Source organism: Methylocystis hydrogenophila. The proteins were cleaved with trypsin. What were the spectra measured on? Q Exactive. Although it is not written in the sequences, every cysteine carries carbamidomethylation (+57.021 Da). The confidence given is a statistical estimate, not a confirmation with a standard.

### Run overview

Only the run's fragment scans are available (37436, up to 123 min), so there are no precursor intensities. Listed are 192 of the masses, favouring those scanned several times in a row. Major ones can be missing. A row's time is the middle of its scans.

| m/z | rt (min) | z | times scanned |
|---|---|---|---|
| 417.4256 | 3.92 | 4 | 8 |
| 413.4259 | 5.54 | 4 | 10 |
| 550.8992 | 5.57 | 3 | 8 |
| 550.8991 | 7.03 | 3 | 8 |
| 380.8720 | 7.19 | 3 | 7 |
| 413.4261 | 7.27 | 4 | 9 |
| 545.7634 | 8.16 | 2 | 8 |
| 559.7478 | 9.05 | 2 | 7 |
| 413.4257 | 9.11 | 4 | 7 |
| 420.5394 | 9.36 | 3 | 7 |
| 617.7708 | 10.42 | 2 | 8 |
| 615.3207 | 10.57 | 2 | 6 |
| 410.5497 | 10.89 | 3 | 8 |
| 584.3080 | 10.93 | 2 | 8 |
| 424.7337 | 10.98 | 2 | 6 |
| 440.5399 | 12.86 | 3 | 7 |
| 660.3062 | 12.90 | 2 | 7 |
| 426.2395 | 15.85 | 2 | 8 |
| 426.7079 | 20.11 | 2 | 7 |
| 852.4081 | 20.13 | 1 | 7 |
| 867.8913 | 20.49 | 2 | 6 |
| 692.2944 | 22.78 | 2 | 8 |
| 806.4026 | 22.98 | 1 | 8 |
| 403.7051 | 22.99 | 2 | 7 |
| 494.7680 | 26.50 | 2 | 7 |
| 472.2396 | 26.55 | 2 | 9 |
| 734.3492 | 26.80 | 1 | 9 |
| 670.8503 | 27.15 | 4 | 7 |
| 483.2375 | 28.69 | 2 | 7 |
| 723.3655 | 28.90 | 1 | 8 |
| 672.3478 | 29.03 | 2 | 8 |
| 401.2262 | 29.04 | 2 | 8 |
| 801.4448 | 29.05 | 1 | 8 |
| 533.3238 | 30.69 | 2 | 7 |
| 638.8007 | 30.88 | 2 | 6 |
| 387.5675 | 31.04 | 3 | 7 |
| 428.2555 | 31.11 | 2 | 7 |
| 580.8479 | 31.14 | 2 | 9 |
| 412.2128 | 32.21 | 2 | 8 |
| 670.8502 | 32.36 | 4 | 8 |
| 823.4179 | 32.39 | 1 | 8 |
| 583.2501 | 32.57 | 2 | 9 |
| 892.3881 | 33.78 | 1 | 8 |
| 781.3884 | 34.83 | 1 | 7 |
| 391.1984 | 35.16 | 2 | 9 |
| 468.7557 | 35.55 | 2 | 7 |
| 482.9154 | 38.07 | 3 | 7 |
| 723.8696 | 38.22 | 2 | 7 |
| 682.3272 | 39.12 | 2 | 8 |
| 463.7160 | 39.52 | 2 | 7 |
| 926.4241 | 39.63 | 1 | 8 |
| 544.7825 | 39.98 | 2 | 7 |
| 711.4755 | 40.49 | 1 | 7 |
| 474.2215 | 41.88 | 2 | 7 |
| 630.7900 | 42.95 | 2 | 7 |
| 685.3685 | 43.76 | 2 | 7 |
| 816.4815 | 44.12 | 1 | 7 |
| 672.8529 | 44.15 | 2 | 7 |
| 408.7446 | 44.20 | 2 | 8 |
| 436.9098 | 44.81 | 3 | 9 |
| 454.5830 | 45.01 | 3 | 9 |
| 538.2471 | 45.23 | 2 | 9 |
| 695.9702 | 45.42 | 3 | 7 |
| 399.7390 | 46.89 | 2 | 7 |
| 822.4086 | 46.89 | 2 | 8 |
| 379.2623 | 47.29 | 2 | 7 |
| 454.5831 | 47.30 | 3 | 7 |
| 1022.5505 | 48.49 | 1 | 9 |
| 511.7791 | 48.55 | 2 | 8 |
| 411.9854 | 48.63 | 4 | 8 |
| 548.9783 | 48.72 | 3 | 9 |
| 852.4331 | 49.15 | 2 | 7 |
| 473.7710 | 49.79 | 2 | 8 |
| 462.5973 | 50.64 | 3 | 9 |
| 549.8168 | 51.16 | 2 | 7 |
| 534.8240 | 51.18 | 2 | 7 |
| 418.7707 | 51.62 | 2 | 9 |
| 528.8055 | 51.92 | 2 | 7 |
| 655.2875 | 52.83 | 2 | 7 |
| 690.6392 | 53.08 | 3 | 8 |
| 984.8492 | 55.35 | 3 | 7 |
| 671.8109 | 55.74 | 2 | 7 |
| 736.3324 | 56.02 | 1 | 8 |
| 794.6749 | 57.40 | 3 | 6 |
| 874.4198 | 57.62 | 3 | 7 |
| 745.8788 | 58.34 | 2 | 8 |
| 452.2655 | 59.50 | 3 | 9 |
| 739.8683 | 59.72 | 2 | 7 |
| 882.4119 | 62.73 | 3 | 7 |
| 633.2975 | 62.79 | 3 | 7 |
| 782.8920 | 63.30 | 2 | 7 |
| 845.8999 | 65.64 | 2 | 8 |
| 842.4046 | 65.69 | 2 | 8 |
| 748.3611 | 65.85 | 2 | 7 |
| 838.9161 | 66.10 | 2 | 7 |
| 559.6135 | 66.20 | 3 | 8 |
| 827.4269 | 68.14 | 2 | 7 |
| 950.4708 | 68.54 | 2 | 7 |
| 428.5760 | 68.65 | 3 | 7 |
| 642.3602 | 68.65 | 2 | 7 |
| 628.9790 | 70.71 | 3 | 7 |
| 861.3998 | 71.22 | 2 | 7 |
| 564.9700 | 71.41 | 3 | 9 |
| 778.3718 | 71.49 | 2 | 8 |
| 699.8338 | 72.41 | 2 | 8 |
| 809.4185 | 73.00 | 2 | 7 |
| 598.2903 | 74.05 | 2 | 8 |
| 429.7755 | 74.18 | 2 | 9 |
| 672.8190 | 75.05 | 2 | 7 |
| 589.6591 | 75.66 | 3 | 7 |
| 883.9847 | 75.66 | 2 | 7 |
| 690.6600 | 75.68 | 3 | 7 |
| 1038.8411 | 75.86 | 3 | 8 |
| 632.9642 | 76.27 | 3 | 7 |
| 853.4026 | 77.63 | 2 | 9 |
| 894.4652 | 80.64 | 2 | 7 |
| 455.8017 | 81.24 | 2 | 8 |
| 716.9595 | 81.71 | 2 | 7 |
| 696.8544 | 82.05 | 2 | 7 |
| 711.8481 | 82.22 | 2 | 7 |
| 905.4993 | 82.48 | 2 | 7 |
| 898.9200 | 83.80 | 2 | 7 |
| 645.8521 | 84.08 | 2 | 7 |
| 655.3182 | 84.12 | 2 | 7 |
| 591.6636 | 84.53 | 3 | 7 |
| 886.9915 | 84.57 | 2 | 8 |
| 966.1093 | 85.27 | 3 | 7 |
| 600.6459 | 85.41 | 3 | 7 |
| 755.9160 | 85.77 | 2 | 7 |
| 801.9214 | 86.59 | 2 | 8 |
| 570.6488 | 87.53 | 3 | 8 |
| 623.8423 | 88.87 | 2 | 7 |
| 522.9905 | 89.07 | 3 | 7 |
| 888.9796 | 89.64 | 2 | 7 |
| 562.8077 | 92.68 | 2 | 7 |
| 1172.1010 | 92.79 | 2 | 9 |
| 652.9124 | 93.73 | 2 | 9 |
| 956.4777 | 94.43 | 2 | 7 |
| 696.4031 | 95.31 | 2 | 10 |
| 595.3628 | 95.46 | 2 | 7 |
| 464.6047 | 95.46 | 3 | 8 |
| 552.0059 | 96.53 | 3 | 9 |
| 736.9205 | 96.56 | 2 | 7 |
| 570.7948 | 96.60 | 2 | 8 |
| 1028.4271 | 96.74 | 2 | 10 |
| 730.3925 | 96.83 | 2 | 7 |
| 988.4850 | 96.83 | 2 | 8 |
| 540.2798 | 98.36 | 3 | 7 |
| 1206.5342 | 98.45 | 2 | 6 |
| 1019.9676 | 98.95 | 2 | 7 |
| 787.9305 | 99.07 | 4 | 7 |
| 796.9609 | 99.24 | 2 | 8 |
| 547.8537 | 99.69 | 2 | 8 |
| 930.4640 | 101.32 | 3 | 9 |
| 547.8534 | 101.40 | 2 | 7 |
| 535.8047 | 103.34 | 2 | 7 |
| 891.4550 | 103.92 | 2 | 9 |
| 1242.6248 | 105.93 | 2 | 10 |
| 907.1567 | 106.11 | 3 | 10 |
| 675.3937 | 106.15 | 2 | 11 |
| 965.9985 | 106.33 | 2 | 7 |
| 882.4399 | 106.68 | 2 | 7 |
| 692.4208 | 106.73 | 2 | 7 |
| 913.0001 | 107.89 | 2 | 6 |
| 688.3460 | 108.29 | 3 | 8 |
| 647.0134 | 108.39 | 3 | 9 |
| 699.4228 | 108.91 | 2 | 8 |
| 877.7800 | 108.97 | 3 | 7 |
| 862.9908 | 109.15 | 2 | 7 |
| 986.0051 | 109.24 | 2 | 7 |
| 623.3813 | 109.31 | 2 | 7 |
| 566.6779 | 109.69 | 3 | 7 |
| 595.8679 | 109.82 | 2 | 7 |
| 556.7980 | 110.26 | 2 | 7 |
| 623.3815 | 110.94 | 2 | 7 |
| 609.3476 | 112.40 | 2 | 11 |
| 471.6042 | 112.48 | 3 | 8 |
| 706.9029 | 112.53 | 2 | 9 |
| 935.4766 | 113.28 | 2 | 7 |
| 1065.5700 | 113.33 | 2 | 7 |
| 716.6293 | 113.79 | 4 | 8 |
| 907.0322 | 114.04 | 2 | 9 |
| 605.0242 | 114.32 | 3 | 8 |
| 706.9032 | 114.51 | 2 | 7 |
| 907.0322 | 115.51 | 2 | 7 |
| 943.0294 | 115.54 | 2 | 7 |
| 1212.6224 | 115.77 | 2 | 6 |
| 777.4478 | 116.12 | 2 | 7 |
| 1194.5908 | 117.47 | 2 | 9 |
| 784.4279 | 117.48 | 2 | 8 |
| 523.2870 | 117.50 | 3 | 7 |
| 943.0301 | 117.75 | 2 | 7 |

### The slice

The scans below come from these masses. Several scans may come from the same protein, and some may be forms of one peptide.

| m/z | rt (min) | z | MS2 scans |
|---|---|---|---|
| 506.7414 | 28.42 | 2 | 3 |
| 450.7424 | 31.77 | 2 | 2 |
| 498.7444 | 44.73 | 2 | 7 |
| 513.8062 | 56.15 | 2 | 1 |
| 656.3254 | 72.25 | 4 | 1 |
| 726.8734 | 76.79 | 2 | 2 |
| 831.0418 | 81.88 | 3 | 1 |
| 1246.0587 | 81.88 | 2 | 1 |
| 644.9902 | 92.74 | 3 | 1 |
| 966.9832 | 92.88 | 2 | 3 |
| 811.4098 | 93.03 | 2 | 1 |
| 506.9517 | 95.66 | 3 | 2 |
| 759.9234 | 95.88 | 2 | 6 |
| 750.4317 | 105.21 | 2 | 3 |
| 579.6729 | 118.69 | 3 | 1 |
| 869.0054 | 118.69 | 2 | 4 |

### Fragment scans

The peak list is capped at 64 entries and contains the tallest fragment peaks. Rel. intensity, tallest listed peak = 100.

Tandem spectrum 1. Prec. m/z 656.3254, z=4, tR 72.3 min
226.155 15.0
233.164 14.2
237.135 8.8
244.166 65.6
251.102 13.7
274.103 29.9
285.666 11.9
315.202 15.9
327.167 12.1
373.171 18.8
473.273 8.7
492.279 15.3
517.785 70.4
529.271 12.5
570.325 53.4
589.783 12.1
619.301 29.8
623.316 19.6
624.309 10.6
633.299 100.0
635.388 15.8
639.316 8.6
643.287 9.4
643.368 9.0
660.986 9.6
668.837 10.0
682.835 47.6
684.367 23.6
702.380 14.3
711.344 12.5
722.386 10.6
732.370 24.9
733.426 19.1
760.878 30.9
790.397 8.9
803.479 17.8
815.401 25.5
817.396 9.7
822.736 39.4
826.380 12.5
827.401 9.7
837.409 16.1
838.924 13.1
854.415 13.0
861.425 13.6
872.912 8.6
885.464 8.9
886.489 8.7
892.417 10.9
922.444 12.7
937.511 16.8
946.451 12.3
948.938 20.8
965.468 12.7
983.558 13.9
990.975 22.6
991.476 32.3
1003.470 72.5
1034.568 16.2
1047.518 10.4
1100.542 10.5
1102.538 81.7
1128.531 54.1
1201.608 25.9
Sequence: GVSGEVLHVDAGYHVVGMMNPSAAPK - 99%
Identified fragments: 226.155 is y2-H2O+ | 237.135 is HV internal | 244.166 is y2+ | 274.103 is SGE internal | 285.666 is y6++ | 315.202 is y3+ | 327.167 is PSAA internal | 373.171 is VSGE internal | 473.273 is y5+ | 570.325 is y6+ | 660.986 is y19+++ | 684.367 is y7+ | 711.344 is b14++ | 760.878 is b15++ | 815.401 is y8+ | 822.736 is y24+++ | 838.924 is b17++ | 872.912 is y17++ | 922.444 is y18++ | 946.451 is y9+ | 990.975 is y19++ | 991.476 is y19++ isotope | 1003.470 is y10+ | 1047.518 is y20++ | 1102.538 is y11+ | 1201.608 is y12+

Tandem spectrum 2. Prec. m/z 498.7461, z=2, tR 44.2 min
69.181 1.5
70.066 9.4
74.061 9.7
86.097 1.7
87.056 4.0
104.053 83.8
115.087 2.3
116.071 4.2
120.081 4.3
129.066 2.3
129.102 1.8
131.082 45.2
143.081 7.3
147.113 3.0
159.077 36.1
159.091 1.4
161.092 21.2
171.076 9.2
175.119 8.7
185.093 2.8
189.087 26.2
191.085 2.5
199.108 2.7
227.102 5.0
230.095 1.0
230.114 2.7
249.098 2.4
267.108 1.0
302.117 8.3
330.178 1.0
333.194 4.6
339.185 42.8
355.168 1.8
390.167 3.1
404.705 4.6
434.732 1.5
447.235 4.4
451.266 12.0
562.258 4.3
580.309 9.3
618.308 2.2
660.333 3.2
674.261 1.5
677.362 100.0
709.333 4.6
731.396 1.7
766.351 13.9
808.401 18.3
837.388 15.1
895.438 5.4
Sequence: TSMPEYIR - 99%
Identified fragments: 70.066 is imm(P) | 74.061 is a1+ | 86.097 is imm(L/I) | 104.053 is imm(M) | 161.092 is a2+ | 171.076 is b2-H2O+ | 175.119 is y1+ | 189.087 is b2+ | 199.108 is PE-CO internal | 227.102 is PE internal | 302.117 is b3-H2O+ | 330.178 is y5-H2O++ | 339.185 is y5++ | 390.167 is PEY internal | 404.705 is y6++ | 451.266 is y3+ | 580.309 is y4+ | 660.333 is y5-NH3+ | 677.362 is y5+ | 808.401 is y6+ | 895.438 is y7+
Likely co-fragmented peptide: SAAGFDNWK (2+, m/z 498.23): 147.113 is y1+ | 159.077 is b2+ | 230.114 is b3+ | 333.194 is y2+ | 447.235 is y3+ | 562.258 is y4+ | 709.333 is y5+ | 766.351 is y6+ | 837.388 is y7+

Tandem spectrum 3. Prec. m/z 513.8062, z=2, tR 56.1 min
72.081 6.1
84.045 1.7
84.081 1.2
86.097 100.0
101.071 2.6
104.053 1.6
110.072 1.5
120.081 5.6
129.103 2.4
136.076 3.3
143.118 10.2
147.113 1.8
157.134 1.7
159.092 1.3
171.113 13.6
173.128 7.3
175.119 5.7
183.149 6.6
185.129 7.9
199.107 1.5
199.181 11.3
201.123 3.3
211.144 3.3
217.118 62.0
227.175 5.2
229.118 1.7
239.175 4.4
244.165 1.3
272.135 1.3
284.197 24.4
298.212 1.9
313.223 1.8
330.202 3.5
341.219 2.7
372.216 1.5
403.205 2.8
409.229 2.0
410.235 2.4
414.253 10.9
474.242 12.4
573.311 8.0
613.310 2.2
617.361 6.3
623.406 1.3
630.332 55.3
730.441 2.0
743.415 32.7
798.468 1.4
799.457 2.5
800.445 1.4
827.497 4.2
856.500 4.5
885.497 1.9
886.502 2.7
Sequence: GLILGVANNR - 99%
Identified fragments: 72.081 is imm(V) | 86.097 is imm(L/I) | 143.118 is a2+ | 171.113 is b2+ | 175.119 is y1+ | 199.181 is LI-CO internal | 227.175 is LI internal | 272.135 is y2-NH3+ | 284.197 is b3+ | 341.219 is LGVA internal | 372.216 is y7++ | 403.205 is y3+ | 474.242 is y4+ | 573.311 is y5+ | 613.310 is y6-NH3+ | 630.332 is y6+ | 743.415 is y7+ | 856.500 is y8+

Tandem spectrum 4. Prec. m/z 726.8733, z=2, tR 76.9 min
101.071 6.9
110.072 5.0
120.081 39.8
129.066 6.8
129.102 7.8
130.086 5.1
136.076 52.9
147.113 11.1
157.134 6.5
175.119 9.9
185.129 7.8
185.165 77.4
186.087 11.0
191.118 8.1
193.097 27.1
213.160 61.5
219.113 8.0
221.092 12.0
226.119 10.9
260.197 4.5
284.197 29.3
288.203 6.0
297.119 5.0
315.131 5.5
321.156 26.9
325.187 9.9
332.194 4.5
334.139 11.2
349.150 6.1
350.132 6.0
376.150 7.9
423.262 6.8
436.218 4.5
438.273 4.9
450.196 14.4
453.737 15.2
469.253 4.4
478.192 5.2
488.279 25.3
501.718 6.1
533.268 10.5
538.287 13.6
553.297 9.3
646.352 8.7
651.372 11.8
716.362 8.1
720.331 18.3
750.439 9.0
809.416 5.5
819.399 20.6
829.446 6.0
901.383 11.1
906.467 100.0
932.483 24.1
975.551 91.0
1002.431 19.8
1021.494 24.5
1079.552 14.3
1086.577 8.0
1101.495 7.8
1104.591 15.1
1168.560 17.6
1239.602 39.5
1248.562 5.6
Sequence: unidentified

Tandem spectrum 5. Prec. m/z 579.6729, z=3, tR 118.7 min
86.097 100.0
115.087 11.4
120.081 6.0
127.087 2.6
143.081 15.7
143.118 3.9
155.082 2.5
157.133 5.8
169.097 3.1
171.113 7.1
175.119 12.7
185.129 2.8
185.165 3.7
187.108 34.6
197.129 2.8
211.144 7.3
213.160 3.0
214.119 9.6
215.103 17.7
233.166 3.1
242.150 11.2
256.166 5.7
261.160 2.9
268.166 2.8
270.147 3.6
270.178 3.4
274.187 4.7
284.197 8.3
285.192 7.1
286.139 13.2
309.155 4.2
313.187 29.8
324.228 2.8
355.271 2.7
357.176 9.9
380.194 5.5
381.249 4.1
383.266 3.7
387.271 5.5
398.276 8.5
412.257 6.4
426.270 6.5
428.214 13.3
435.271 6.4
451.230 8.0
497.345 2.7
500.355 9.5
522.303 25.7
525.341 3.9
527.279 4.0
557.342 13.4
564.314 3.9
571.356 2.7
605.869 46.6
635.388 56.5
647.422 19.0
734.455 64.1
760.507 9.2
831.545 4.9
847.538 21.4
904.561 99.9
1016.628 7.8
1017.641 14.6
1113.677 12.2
Sequence: DVAAAVPPGGAALFLLVR - 99%
Identified fragments: 86.097 is imm(L/I) | 115.087 is AA-CO internal | 120.081 is imm(F) | 127.087 is PG-CO internal | 143.081 is AA internal | 143.118 is VA-CO internal | 155.082 is PG internal | 157.133 is AL-CO internal | 171.113 is VA internal | 175.119 is y1+ | 185.129 is AL internal | 185.165 is LV-CO internal | 187.108 is a2+ | 197.129 is VP internal | 213.160 is LV internal | 214.119 is AAA internal | 215.103 is b2+ | 233.166 is LF-CO internal | 242.150 is VAA internal | 256.166 is AAL internal | 261.160 is LF internal | 268.166 is AVP internal | 274.187 is y2+ | 286.139 is b3+ | 309.155 is PPGG internal | 313.187 is VAAA internal | 357.176 is b4+ | 380.194 is PPGGA internal | 387.271 is y3+ | 428.214 is b5+ | 451.230 is PPGGAA internal | 500.355 is y4+ | 527.279 is b6+ | 557.342 is y11++ | 605.869 is y12++ | 647.422 is y5+ | 760.507 is y6+ | 831.545 is y7+ | 1016.628 is y10+ | 1113.677 is y11+

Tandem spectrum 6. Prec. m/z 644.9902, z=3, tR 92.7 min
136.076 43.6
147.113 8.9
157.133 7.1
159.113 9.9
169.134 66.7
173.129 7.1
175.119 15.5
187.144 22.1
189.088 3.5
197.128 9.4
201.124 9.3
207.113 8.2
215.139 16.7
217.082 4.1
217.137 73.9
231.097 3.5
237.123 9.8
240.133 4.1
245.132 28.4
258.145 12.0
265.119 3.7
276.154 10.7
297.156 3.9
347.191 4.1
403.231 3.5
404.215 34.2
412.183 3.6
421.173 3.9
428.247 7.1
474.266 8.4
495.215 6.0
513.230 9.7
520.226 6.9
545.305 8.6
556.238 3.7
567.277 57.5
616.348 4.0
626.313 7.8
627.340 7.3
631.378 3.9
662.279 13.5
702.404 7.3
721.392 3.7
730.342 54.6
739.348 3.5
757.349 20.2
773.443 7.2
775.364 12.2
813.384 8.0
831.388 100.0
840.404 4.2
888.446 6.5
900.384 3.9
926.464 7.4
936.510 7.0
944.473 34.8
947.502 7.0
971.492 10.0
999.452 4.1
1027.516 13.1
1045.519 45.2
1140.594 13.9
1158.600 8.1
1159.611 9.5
Sequence: LMTDGGSLLTLTYYGAEK - 99%
Identified fragments: 136.076 is imm(Y) | 147.113 is y1+ | 173.129 is SL-CO internal | 187.144 is LT-CO internal | 189.088 is TD-CO internal | 197.128 is LT-H2O internal | 201.124 is SL internal | 215.139 is LT internal | 217.082 is TD internal | 217.137 is a2+ | 237.123 is TY-CO internal | 245.132 is b2+ | 258.145 is y2-H2O+ | 265.119 is TY internal | 276.154 is y2+ | 347.191 is y3+ | 404.215 is y4+ | 421.173 is YGAE internal | 567.277 is y5+ | 627.340 is y11-H2O++ | 662.279 is b7+ | 730.342 is y6+ | 757.349 is b8-H2O+ | 775.364 is b8+ | 813.384 is y7-H2O+ | 831.388 is y7+ | 888.446 is b9+ | 926.464 is y8-H2O+ | 944.473 is y8+ | 971.492 is b10-H2O+ | 1027.516 is y9-H2O+ | 1045.519 is y9+ | 1140.594 is y10-H2O+ | 1158.600 is y10+ | 1159.611 is y10+ isotope

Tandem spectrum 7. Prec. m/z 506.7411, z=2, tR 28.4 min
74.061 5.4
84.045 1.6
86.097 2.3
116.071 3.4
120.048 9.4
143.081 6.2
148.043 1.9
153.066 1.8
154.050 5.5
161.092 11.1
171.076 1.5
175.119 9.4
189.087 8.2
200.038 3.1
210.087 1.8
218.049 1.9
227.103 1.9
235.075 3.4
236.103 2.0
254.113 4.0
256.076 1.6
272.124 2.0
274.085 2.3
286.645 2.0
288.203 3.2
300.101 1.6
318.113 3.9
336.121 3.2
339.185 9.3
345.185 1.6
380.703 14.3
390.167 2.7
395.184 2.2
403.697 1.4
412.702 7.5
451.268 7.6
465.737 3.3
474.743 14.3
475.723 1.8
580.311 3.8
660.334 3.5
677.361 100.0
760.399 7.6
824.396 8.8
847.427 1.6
Relative to scan 2, the neutral mass is about 15.99 Da heavier. Recurring here: that scan's b2+, y1+, y3+, y4+, y5+ and y5++. Shifted by that mass, divided by the ion's charge: scan 2's y6+ to 824.396, y6++ to 412.702.
Sequence: TSM(ox)PEYIR - 99%
Identified fragments: 74.061 is a1+ | 84.045 is imm(E-H2O) | 86.097 is imm(L/I) | 161.092 is a2+ | 171.076 is b2-H2O+ | 175.119 is y1+ | 189.087 is b2+ | 227.103 is PE internal | 235.075 is SM(ox) internal | 272.124 is b3-CH4SO+ | 288.203 is y2+ | 318.113 is b3-H2O+ | 336.121 is b3+ | 339.185 is y5++ | 380.703 is y6-CH4SO++ | 390.167 is PEY internal | 403.697 is y6-H2O++ | 412.702 is y6++ | 451.268 is y3+ | 474.743 is p-CH4SO++ | 580.311 is y4+ | 660.334 is y5-NH3+ | 677.361 is y5+ | 760.399 is y6-CH4SO+ | 824.396 is y6+ | 847.427 is y7-CH4SO+

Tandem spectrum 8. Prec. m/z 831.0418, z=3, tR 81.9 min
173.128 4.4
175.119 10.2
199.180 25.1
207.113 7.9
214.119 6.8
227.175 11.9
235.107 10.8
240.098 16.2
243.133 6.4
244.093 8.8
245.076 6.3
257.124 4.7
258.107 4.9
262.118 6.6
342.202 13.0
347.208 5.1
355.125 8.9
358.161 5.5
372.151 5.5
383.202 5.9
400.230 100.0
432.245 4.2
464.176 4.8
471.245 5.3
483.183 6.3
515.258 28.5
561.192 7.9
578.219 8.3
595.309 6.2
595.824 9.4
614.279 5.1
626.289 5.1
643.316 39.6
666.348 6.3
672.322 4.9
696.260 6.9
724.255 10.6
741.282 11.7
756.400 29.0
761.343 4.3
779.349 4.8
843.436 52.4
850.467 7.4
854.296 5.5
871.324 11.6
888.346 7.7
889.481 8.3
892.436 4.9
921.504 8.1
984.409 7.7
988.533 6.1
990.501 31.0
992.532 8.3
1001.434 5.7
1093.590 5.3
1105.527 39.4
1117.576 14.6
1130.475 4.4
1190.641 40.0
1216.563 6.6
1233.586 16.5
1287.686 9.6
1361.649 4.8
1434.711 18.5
Sequence: YANDNYFLEQQDFSLQDPQR - 99%
Identified fragments: 175.119 is y1+ | 207.113 is a2+ | 235.107 is b2+ | 240.098 is EQ-H2O internal | 243.133 is LE internal | 244.093 is QD internal | 257.124 is QQ internal | 258.107 is EQ internal | 372.151 is QQD internal | 383.202 is y3-NH3+ | 400.230 is y3+ | 464.176 is b4+ | 515.258 is y4+ | 561.192 is b5-NH3+ | 578.219 is b5+ | 626.289 is y5-NH3+ | 643.316 is y5+ | 672.322 is y11-H2O++ | 724.255 is b6-NH3+ | 741.282 is b6+ | 756.400 is y6+ | 843.436 is y7+ | 871.324 is b7-NH3+ | 888.346 is b7+ | 984.409 is b8-NH3+ | 990.501 is y8+ | 1001.434 is b8+ | 1105.527 is y9+ | 1130.475 is b9+ | 1216.563 is y10-NH3+ | 1233.586 is y10+ | 1361.649 is y11+
Likely co-fragmented peptide: FGGLGIEVTQEDGLVK (2+, m/z 831.44): 262.118 is b3+ | 988.533 is y9+ | 1117.576 is y10+ | 1287.686 is y12+

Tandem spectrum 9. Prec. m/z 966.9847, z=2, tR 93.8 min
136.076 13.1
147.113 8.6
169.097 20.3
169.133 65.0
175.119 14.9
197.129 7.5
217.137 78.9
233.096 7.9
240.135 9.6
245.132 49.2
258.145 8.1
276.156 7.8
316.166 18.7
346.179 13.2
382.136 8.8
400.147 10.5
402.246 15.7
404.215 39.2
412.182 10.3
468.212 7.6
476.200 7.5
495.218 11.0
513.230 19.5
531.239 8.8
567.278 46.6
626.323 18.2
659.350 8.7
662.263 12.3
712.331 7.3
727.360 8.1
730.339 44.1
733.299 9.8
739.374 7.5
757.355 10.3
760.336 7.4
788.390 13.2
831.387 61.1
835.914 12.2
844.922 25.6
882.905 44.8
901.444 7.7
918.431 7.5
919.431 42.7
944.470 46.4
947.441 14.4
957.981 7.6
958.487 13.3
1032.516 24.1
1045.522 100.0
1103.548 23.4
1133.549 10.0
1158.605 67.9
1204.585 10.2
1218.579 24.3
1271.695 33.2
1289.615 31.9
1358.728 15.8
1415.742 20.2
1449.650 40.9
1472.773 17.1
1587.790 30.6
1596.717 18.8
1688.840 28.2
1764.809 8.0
The same neutral mass as scan 6, in a different charge state. Shared peaks include that scan's y2+, y4+, y5+, y6+, y7+, y8+, y9+ and y10+.
Sequence: LMTDGGSLLTLTYYGAEK - 99%
Identified fragments: 136.076 is imm(Y) | 147.113 is y1+ | 217.137 is a2+ | 233.096 is MT internal | 245.132 is b2+ | 258.145 is y2-H2O+ | 276.156 is y2+ | 346.179 is b3+ | 404.215 is y4+ | 567.278 is y5+ | 712.331 is y6-H2O+ | 730.339 is y6+ | 757.355 is b8-H2O+ | 831.387 is y7+ | 835.914 is y16-H2O++ | 844.922 is y16++ | 901.444 is y17-H2O++ | 944.470 is y8+ | 957.981 is p-H2O++ | 958.487 is p-H2O++ isotope | 1045.522 is y9+ | 1158.605 is y10+ | 1271.695 is y11+ | 1358.728 is y12+ | 1415.742 is y13+ | 1472.773 is y14+ | 1587.790 is y15+ | 1688.840 is y16+

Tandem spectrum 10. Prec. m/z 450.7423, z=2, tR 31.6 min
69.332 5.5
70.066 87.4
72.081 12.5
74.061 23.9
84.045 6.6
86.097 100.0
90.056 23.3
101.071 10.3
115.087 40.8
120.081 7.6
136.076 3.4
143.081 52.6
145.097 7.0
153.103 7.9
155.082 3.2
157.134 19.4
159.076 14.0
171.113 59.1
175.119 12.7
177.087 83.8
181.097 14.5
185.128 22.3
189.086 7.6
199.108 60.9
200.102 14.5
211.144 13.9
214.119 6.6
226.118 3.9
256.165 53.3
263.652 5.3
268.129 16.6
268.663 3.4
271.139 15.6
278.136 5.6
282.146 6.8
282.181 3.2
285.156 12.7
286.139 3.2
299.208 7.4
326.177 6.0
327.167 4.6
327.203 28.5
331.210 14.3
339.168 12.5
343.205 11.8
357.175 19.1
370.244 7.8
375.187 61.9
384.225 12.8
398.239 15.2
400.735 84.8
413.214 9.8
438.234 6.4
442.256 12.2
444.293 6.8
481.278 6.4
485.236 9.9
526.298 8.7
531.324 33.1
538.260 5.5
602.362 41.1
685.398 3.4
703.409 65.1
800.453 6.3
Sequence: AALAAQPTSA - 99%
Identified fragments: 70.066 is imm(P) | 74.061 is imm(T) | 84.045 is imm(Q-NH3) | 86.097 is imm(L/I) | 90.056 is y1+ | 101.071 is imm(Q) | 115.087 is a2+ | 143.081 is b2+ | 157.134 is AL-CO internal | 159.076 is y2-H2O+ | 171.113 is PT-CO internal | 177.087 is y2+ | 181.097 is PT-H2O internal | 185.128 is AL internal | 189.086 is TS internal | 199.108 is PT internal | 200.102 is AQ internal | 226.118 is QP internal | 256.165 is b3+ | 268.129 is PTS-H2O internal | 271.139 is AAQ internal | 278.136 is y3+ | 286.139 is PTS internal | 299.208 is a4+ | 327.167 is QPT internal | 327.203 is b4+ | 357.175 is y4-H2O+ | 370.244 is a5+ | 375.187 is y4+ | 384.225 is LAAQ internal | 398.239 is b5+ | 485.236 is y5-H2O+ | 526.298 is b6+

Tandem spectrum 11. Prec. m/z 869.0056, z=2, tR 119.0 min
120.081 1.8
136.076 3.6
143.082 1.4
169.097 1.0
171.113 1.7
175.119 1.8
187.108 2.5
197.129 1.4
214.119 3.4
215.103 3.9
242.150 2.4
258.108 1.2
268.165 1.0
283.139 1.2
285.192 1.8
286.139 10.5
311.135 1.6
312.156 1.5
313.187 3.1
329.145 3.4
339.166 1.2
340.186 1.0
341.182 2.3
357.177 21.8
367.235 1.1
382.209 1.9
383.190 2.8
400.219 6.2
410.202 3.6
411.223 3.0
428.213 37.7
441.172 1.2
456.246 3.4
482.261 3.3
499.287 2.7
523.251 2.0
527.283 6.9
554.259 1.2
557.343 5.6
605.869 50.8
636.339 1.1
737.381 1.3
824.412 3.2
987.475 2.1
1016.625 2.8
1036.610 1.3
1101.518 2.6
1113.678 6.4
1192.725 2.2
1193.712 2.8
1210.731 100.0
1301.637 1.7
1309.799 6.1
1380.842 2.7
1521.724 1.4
The same neutral mass as scan 5, at another charge and at about the same time. Recurring here: scan 5's b4+, b5+, b6+, y1+, y10+, y11+, y11++ and y12++.
Sequence: DVAAAVPPGGAALFLLVR - 90%
Identified fragments: 120.081 is imm(F) | 143.082 is AA internal | 171.113 is VA internal | 175.119 is y1+ | 187.108 is a2+ | 197.129 is VP internal | 214.119 is AAA internal | 215.103 is b2+ | 242.150 is VAA internal | 268.165 is AVP internal | 283.139 is PGGA internal | 286.139 is b3+ | 313.187 is VAAA internal | 339.166 is b4-H2O+ | 357.177 is b4+ | 400.219 is a5+ | 410.202 is b5-H2O+ | 428.213 is b5+ | 499.287 is a6+ | 527.283 is b6+ | 557.343 is y11++ | 605.869 is y12++ | 1016.625 is y10+ | 1113.678 is y11+ | 1193.712 is y12-NH3+ | 1210.731 is y12+ | 1309.799 is y13+ | 1380.842 is y14+

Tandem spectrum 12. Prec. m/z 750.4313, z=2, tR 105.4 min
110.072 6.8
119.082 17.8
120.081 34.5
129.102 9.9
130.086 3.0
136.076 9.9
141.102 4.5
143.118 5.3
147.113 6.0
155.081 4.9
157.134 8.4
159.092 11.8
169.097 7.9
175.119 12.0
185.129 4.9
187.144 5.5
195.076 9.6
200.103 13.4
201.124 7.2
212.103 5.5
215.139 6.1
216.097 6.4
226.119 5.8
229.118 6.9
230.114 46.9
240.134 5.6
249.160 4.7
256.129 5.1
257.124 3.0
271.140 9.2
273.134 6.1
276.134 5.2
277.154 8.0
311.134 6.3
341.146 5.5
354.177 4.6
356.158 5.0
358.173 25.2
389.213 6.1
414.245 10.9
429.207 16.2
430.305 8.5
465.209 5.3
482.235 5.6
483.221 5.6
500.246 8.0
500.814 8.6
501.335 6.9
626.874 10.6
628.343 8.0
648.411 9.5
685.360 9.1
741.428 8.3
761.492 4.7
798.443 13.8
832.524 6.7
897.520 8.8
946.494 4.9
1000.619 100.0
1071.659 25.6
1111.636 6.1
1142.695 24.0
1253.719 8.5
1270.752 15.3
Sequence: TQQAAPAALFAGLLK - 99%
Identified fragments: 120.081 is imm(F) | 129.102 is y1-H2O+ | 130.086 is y1-NH3+ | 141.102 is AP-CO internal | 147.113 is y1+ | 157.134 is AL-CO internal | 169.097 is AP internal | 185.129 is AL internal | 200.103 is QA internal | 212.103 is b2-H2O+ | 230.114 is b2+ | 240.134 is AAP internal | 257.124 is QQ internal | 271.140 is QAA internal | 276.134 is FAG internal | 341.146 is b3-NH3+ | 358.173 is b3+ | 429.207 is b4+ | 430.305 is y4+ | 482.235 is b5-H2O+ | 483.221 is b5-NH3+ | 500.246 is b5+ | 500.814 is y10++ | 501.335 is y5+ | 648.411 is y6+ | 741.428 is p-H2O++ | 761.492 is y7+ | 832.524 is y8+ | 1000.619 is y10+ | 1071.659 is y11+ | 1142.695 is y12+ | 1253.719 is y13-NH3+ | 1270.752 is y13+

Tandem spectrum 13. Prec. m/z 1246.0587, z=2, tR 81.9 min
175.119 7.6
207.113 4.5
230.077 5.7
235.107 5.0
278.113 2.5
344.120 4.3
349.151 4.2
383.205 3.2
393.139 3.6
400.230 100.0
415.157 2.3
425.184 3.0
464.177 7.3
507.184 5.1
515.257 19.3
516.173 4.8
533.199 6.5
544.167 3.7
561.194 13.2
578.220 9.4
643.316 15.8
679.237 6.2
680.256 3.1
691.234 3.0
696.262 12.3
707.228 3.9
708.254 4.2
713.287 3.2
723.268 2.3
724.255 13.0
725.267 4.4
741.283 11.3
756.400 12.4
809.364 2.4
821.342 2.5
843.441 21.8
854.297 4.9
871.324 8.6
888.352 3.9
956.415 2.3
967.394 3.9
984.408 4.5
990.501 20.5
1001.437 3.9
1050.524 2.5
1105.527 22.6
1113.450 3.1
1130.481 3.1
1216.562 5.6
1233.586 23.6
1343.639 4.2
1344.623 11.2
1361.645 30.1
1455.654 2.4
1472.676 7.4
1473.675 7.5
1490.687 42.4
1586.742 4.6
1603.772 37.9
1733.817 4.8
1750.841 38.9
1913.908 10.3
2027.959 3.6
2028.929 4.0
The same neutral mass as scan 8, in a different charge state and at about the same time. Shared peaks include that scan's y3+, y4+, y5+, y6+, y8+, y9+, y10+ and y11+.
Sequence: YANDNYFLEQQDFSLQDPQR - 99%
Identified fragments: 175.119 is y1+ | 207.113 is a2+ | 230.077 is ND internal | 235.107 is b2+ | 278.113 is NY internal | 344.120 is NDN internal | 349.151 is b3+ | 383.205 is y3-NH3+ | 393.139 is DNY internal | 400.230 is y3+ | 415.157 is ANDN internal | 425.184 is NYF internal | 464.177 is b4+ | 507.184 is NDNY internal | 515.257 is y4+ | 561.194 is b5-NH3+ | 578.220 is b5+ | 643.316 is y5+ | 713.287 is a6+ | 723.268 is b6-H2O+ | 724.255 is b6-NH3+ | 741.283 is b6+ | 756.400 is y6+ | 871.324 is b7-NH3+ | 888.352 is b7+ | 984.408 is b8-NH3+ | 990.501 is y8+ | 1001.437 is b8+ | 1105.527 is y9+ | 1113.450 is b9-NH3+ | 1130.481 is b9+ | 1216.562 is y10-NH3+ | 1233.586 is y10+ | 1343.639 is y11-H2O+ | 1344.623 is y11-NH3+ | 1361.645 is y11+ | 1472.676 is y12-H2O+ | 1473.675 is y12-H2O+ isotope | 1490.687 is y12+ | 1586.742 is y13-NH3+ | 1603.772 is y13+ | 1733.817 is y14-NH3+ | 1750.841 is y14+ | 1913.908 is y15+ | 2027.959 is y16+

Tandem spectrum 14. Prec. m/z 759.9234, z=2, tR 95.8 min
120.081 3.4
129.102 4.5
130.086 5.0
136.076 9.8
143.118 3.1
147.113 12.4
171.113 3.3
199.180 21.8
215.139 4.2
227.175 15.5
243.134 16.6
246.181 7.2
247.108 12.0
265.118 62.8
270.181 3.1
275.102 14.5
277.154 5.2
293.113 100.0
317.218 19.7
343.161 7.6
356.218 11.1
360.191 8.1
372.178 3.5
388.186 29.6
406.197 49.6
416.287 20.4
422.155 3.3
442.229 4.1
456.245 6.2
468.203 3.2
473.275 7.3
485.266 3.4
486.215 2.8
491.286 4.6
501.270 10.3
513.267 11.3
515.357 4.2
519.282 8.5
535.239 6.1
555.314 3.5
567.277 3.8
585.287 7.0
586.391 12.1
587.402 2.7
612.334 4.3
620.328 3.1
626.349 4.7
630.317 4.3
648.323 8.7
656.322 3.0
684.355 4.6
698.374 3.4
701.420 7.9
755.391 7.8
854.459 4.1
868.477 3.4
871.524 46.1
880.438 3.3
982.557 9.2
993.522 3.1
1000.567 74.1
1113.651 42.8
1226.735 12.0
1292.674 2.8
Sequence: EYLIELGDAVVAVK - 99%
Identified fragments: 129.102 is y1-H2O+ | 130.086 is y1-NH3+ | 136.076 is imm(Y) | 143.118 is LG-CO internal | 147.113 is y1+ | 171.113 is LG internal | 199.180 is LI-CO internal | 215.139 is IE-CO internal | 227.175 is LI internal | 243.134 is IE internal | 246.181 is y2+ | 265.118 is a2+ | 270.181 is AVV internal | 275.102 is b2-H2O+ | 277.154 is YL internal | 293.113 is b2+ | 317.218 is y3+ | 343.161 is GDAV internal | 356.218 is LIE internal | 388.186 is b3-H2O+ | 406.197 is b3+ | 416.287 is y4+ | 491.286 is a4+ | 501.270 is b4-H2O+ | 515.357 is y5+ | 519.282 is b4+ | 586.391 is y6+ | 620.328 is a5+ | 630.317 is b5-H2O+ | 648.323 is b5+ | 701.420 is y7+ | 871.524 is y9+ | 982.557 is y10-H2O+ | 1000.567 is y10+ | 1113.651 is y11+ | 1226.735 is y12+

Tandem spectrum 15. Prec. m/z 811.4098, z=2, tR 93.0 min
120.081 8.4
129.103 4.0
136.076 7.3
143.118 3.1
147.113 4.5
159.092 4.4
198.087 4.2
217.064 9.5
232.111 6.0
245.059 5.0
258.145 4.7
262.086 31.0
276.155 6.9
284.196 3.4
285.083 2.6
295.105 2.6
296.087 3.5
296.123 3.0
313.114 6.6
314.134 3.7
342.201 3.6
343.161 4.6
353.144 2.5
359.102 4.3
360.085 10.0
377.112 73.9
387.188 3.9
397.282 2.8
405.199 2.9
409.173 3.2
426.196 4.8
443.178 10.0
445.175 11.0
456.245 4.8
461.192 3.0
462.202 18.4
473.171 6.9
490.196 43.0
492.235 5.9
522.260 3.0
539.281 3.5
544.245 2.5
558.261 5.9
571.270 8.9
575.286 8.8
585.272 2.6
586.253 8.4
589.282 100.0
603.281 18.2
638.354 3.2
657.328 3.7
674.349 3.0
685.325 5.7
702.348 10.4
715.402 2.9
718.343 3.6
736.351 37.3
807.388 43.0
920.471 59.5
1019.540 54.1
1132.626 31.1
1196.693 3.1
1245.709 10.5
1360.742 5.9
Sequence: M(ox)NDLLVIAFPSEEK - 99%
Identified fragments: 120.081 is imm(F) | 129.103 is y1-H2O+ | 147.113 is y1+ | 198.087 is b2-CH4SO+ | 245.059 is b2-NH3+ | 258.145 is y2-H2O+ | 262.086 is b2+ | 276.155 is y2+ | 284.196 is VIA internal | 296.123 is PSE-H2O internal | 313.114 is b3-CH4SO+ | 314.134 is PSE internal | 342.201 is DLL internal | 343.161 is NDL internal | 359.102 is b3-H2O+ | 360.085 is b3-NH3+ | 377.112 is b3+ | 387.188 is y3-H2O+ | 397.282 is LVIA internal | 405.199 is y3+ | 426.196 is b4-CH4SO+ | 443.178 is PSEE internal | 456.245 is NDLL internal | 462.202 is a4+ | 473.171 is b4-NH3+ | 490.196 is b4+ | 492.235 is y4+ | 539.281 is b5-CH4SO+ | 571.270 is y5-H2O+ | 575.286 is a5+ | 585.272 is b5-H2O+ | 586.253 is b5-NH3+ | 589.282 is y5+ | 603.281 is b5+ | 638.354 is b6-CH4SO+ | 674.349 is a6+ | 685.325 is b6-NH3+ | 702.348 is b6+ | 718.343 is y6-H2O+ | 736.351 is y6+ | 807.388 is y7+ | 920.471 is y8+ | 1019.540 is y9+ | 1132.626 is y10+ | 1245.709 is y11+ | 1360.742 is y12+

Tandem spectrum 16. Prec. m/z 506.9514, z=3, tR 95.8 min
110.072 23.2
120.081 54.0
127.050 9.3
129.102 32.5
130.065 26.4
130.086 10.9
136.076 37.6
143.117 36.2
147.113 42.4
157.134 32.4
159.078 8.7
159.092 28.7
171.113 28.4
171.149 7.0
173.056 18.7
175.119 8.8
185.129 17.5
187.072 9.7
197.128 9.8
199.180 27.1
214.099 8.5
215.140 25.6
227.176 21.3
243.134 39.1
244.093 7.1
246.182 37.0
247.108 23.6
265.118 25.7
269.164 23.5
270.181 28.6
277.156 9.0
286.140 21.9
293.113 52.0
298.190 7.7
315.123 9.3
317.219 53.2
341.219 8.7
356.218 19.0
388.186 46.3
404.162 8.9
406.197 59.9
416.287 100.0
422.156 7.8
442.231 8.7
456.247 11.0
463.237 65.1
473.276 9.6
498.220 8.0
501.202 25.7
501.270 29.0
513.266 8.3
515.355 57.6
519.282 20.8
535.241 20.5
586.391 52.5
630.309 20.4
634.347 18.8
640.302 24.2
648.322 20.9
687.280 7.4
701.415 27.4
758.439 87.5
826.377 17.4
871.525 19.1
Same neutral mass as scan 14, at another charge and at about the same time. Shared peaks include that scan's y1+, y2+, y3+, y4+, y5+, y6+, y7+ and y9+.
Sequence: EYLIELGDAVVAVK - 99%
Identified fragments: 129.102 is y1-H2O+ | 130.086 is y1-NH3+ | 136.076 is imm(Y) | 143.117 is LG-CO internal | 147.113 is y1+ | 159.078 is DA-CO internal | 171.113 is LG internal | 173.056 is GD internal | 187.072 is DA internal | 199.180 is LI-CO internal | 215.140 is IE-CO internal | 227.176 is LI internal | 243.134 is IE internal | 244.093 is GDA internal | 246.182 is y2+ | 265.118 is a2+ | 270.181 is AVV internal | 277.156 is YL internal | 286.140 is LGD internal | 293.113 is b2+ | 317.219 is y3+ | 341.219 is AVVA internal | 356.218 is LIE internal | 388.186 is b3-H2O+ | 406.197 is b3+ | 416.287 is y4+ | 501.270 is p-NH3+++ | 515.355 is y5+ | 519.282 is b4+ | 586.391 is y6+ | 630.309 is b5-H2O+ | 648.322 is b5+ | 701.415 is y7+ | 758.439 is y8+ | 871.525 is y9+

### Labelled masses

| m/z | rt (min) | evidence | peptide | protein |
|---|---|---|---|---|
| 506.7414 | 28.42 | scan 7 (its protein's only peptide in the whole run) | TSM(ox)PEYIR | Methane monooxygenase/ammonia monooxygenase subunit A (A0A9W6LQK0) (rests on one peptide) |
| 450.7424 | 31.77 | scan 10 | AALAAQPTSA | DUF1269 domain-containing protein (A0A3G8M4A7) |
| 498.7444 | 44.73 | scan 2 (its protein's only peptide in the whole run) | TSMPEYIR | Methane monooxygenase/ammonia monooxygenase subunit A (A0A9W6LQK0) (rests on one peptide) |
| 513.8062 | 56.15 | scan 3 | GLILGVANNR | fabI |
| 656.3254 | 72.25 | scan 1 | GVSGEVLHVDAGYHVVGMMNPSAAPK | fabI |
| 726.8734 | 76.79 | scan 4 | not assigned | - |
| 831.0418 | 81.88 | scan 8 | YANDNYFLEQQDFSLQDPQR | Cellulose-binding protein (A0A3G8M8A8) |
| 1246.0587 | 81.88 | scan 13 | YANDNYFLEQQDFSLQDPQR | Cellulose-binding protein (A0A3G8M8A8) |
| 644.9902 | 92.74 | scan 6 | LMTDGGSLLTLTYYGAEK | fabI |
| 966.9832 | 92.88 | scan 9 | LMTDGGSLLTLTYYGAEK | fabI |
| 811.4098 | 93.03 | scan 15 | M(ox)NDLLVIAFPSEEK | DUF1269 domain-containing protein (A0A3G8M4A7) |
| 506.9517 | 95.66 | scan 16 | EYLIELGDAVVAVK | DUF1269 domain-containing protein (A0A3G8M4A7) |
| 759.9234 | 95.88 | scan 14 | EYLIELGDAVVAVK | DUF1269 domain-containing protein (A0A3G8M4A7) |
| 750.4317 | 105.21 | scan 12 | TQQAAPAALFAGLLK | fabI |
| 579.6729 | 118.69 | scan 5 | DVAAAVPPGGAALFLLVR | DUF1269 domain-containing protein (A0A3G8M4A7) |
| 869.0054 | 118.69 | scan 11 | DVAAAVPPGGAALFLLVR | DUF1269 domain-containing protein (A0A3G8M4A7) |

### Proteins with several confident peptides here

- Scans 1, 3, 6, 9 and 12: 4 peptides of Enoyl-[acyl-carrier-protein] reductase [NADH] (fabI, A0A3G8M8Y2, Methylocystis rosea). These scans cover residues 2-16, 20-29, 144-161 and 249-274 of its 286 residues.
- Scans 5, 10, 11, 14, 15 and 16: 4 peptides of DUF1269 domain-containing protein (EHO51_04960, A0A3G8M4A7, Methylocystis rosea). These scans cover residues 1-14, 28-41, 106-123 and 156-165 of its 165 residues.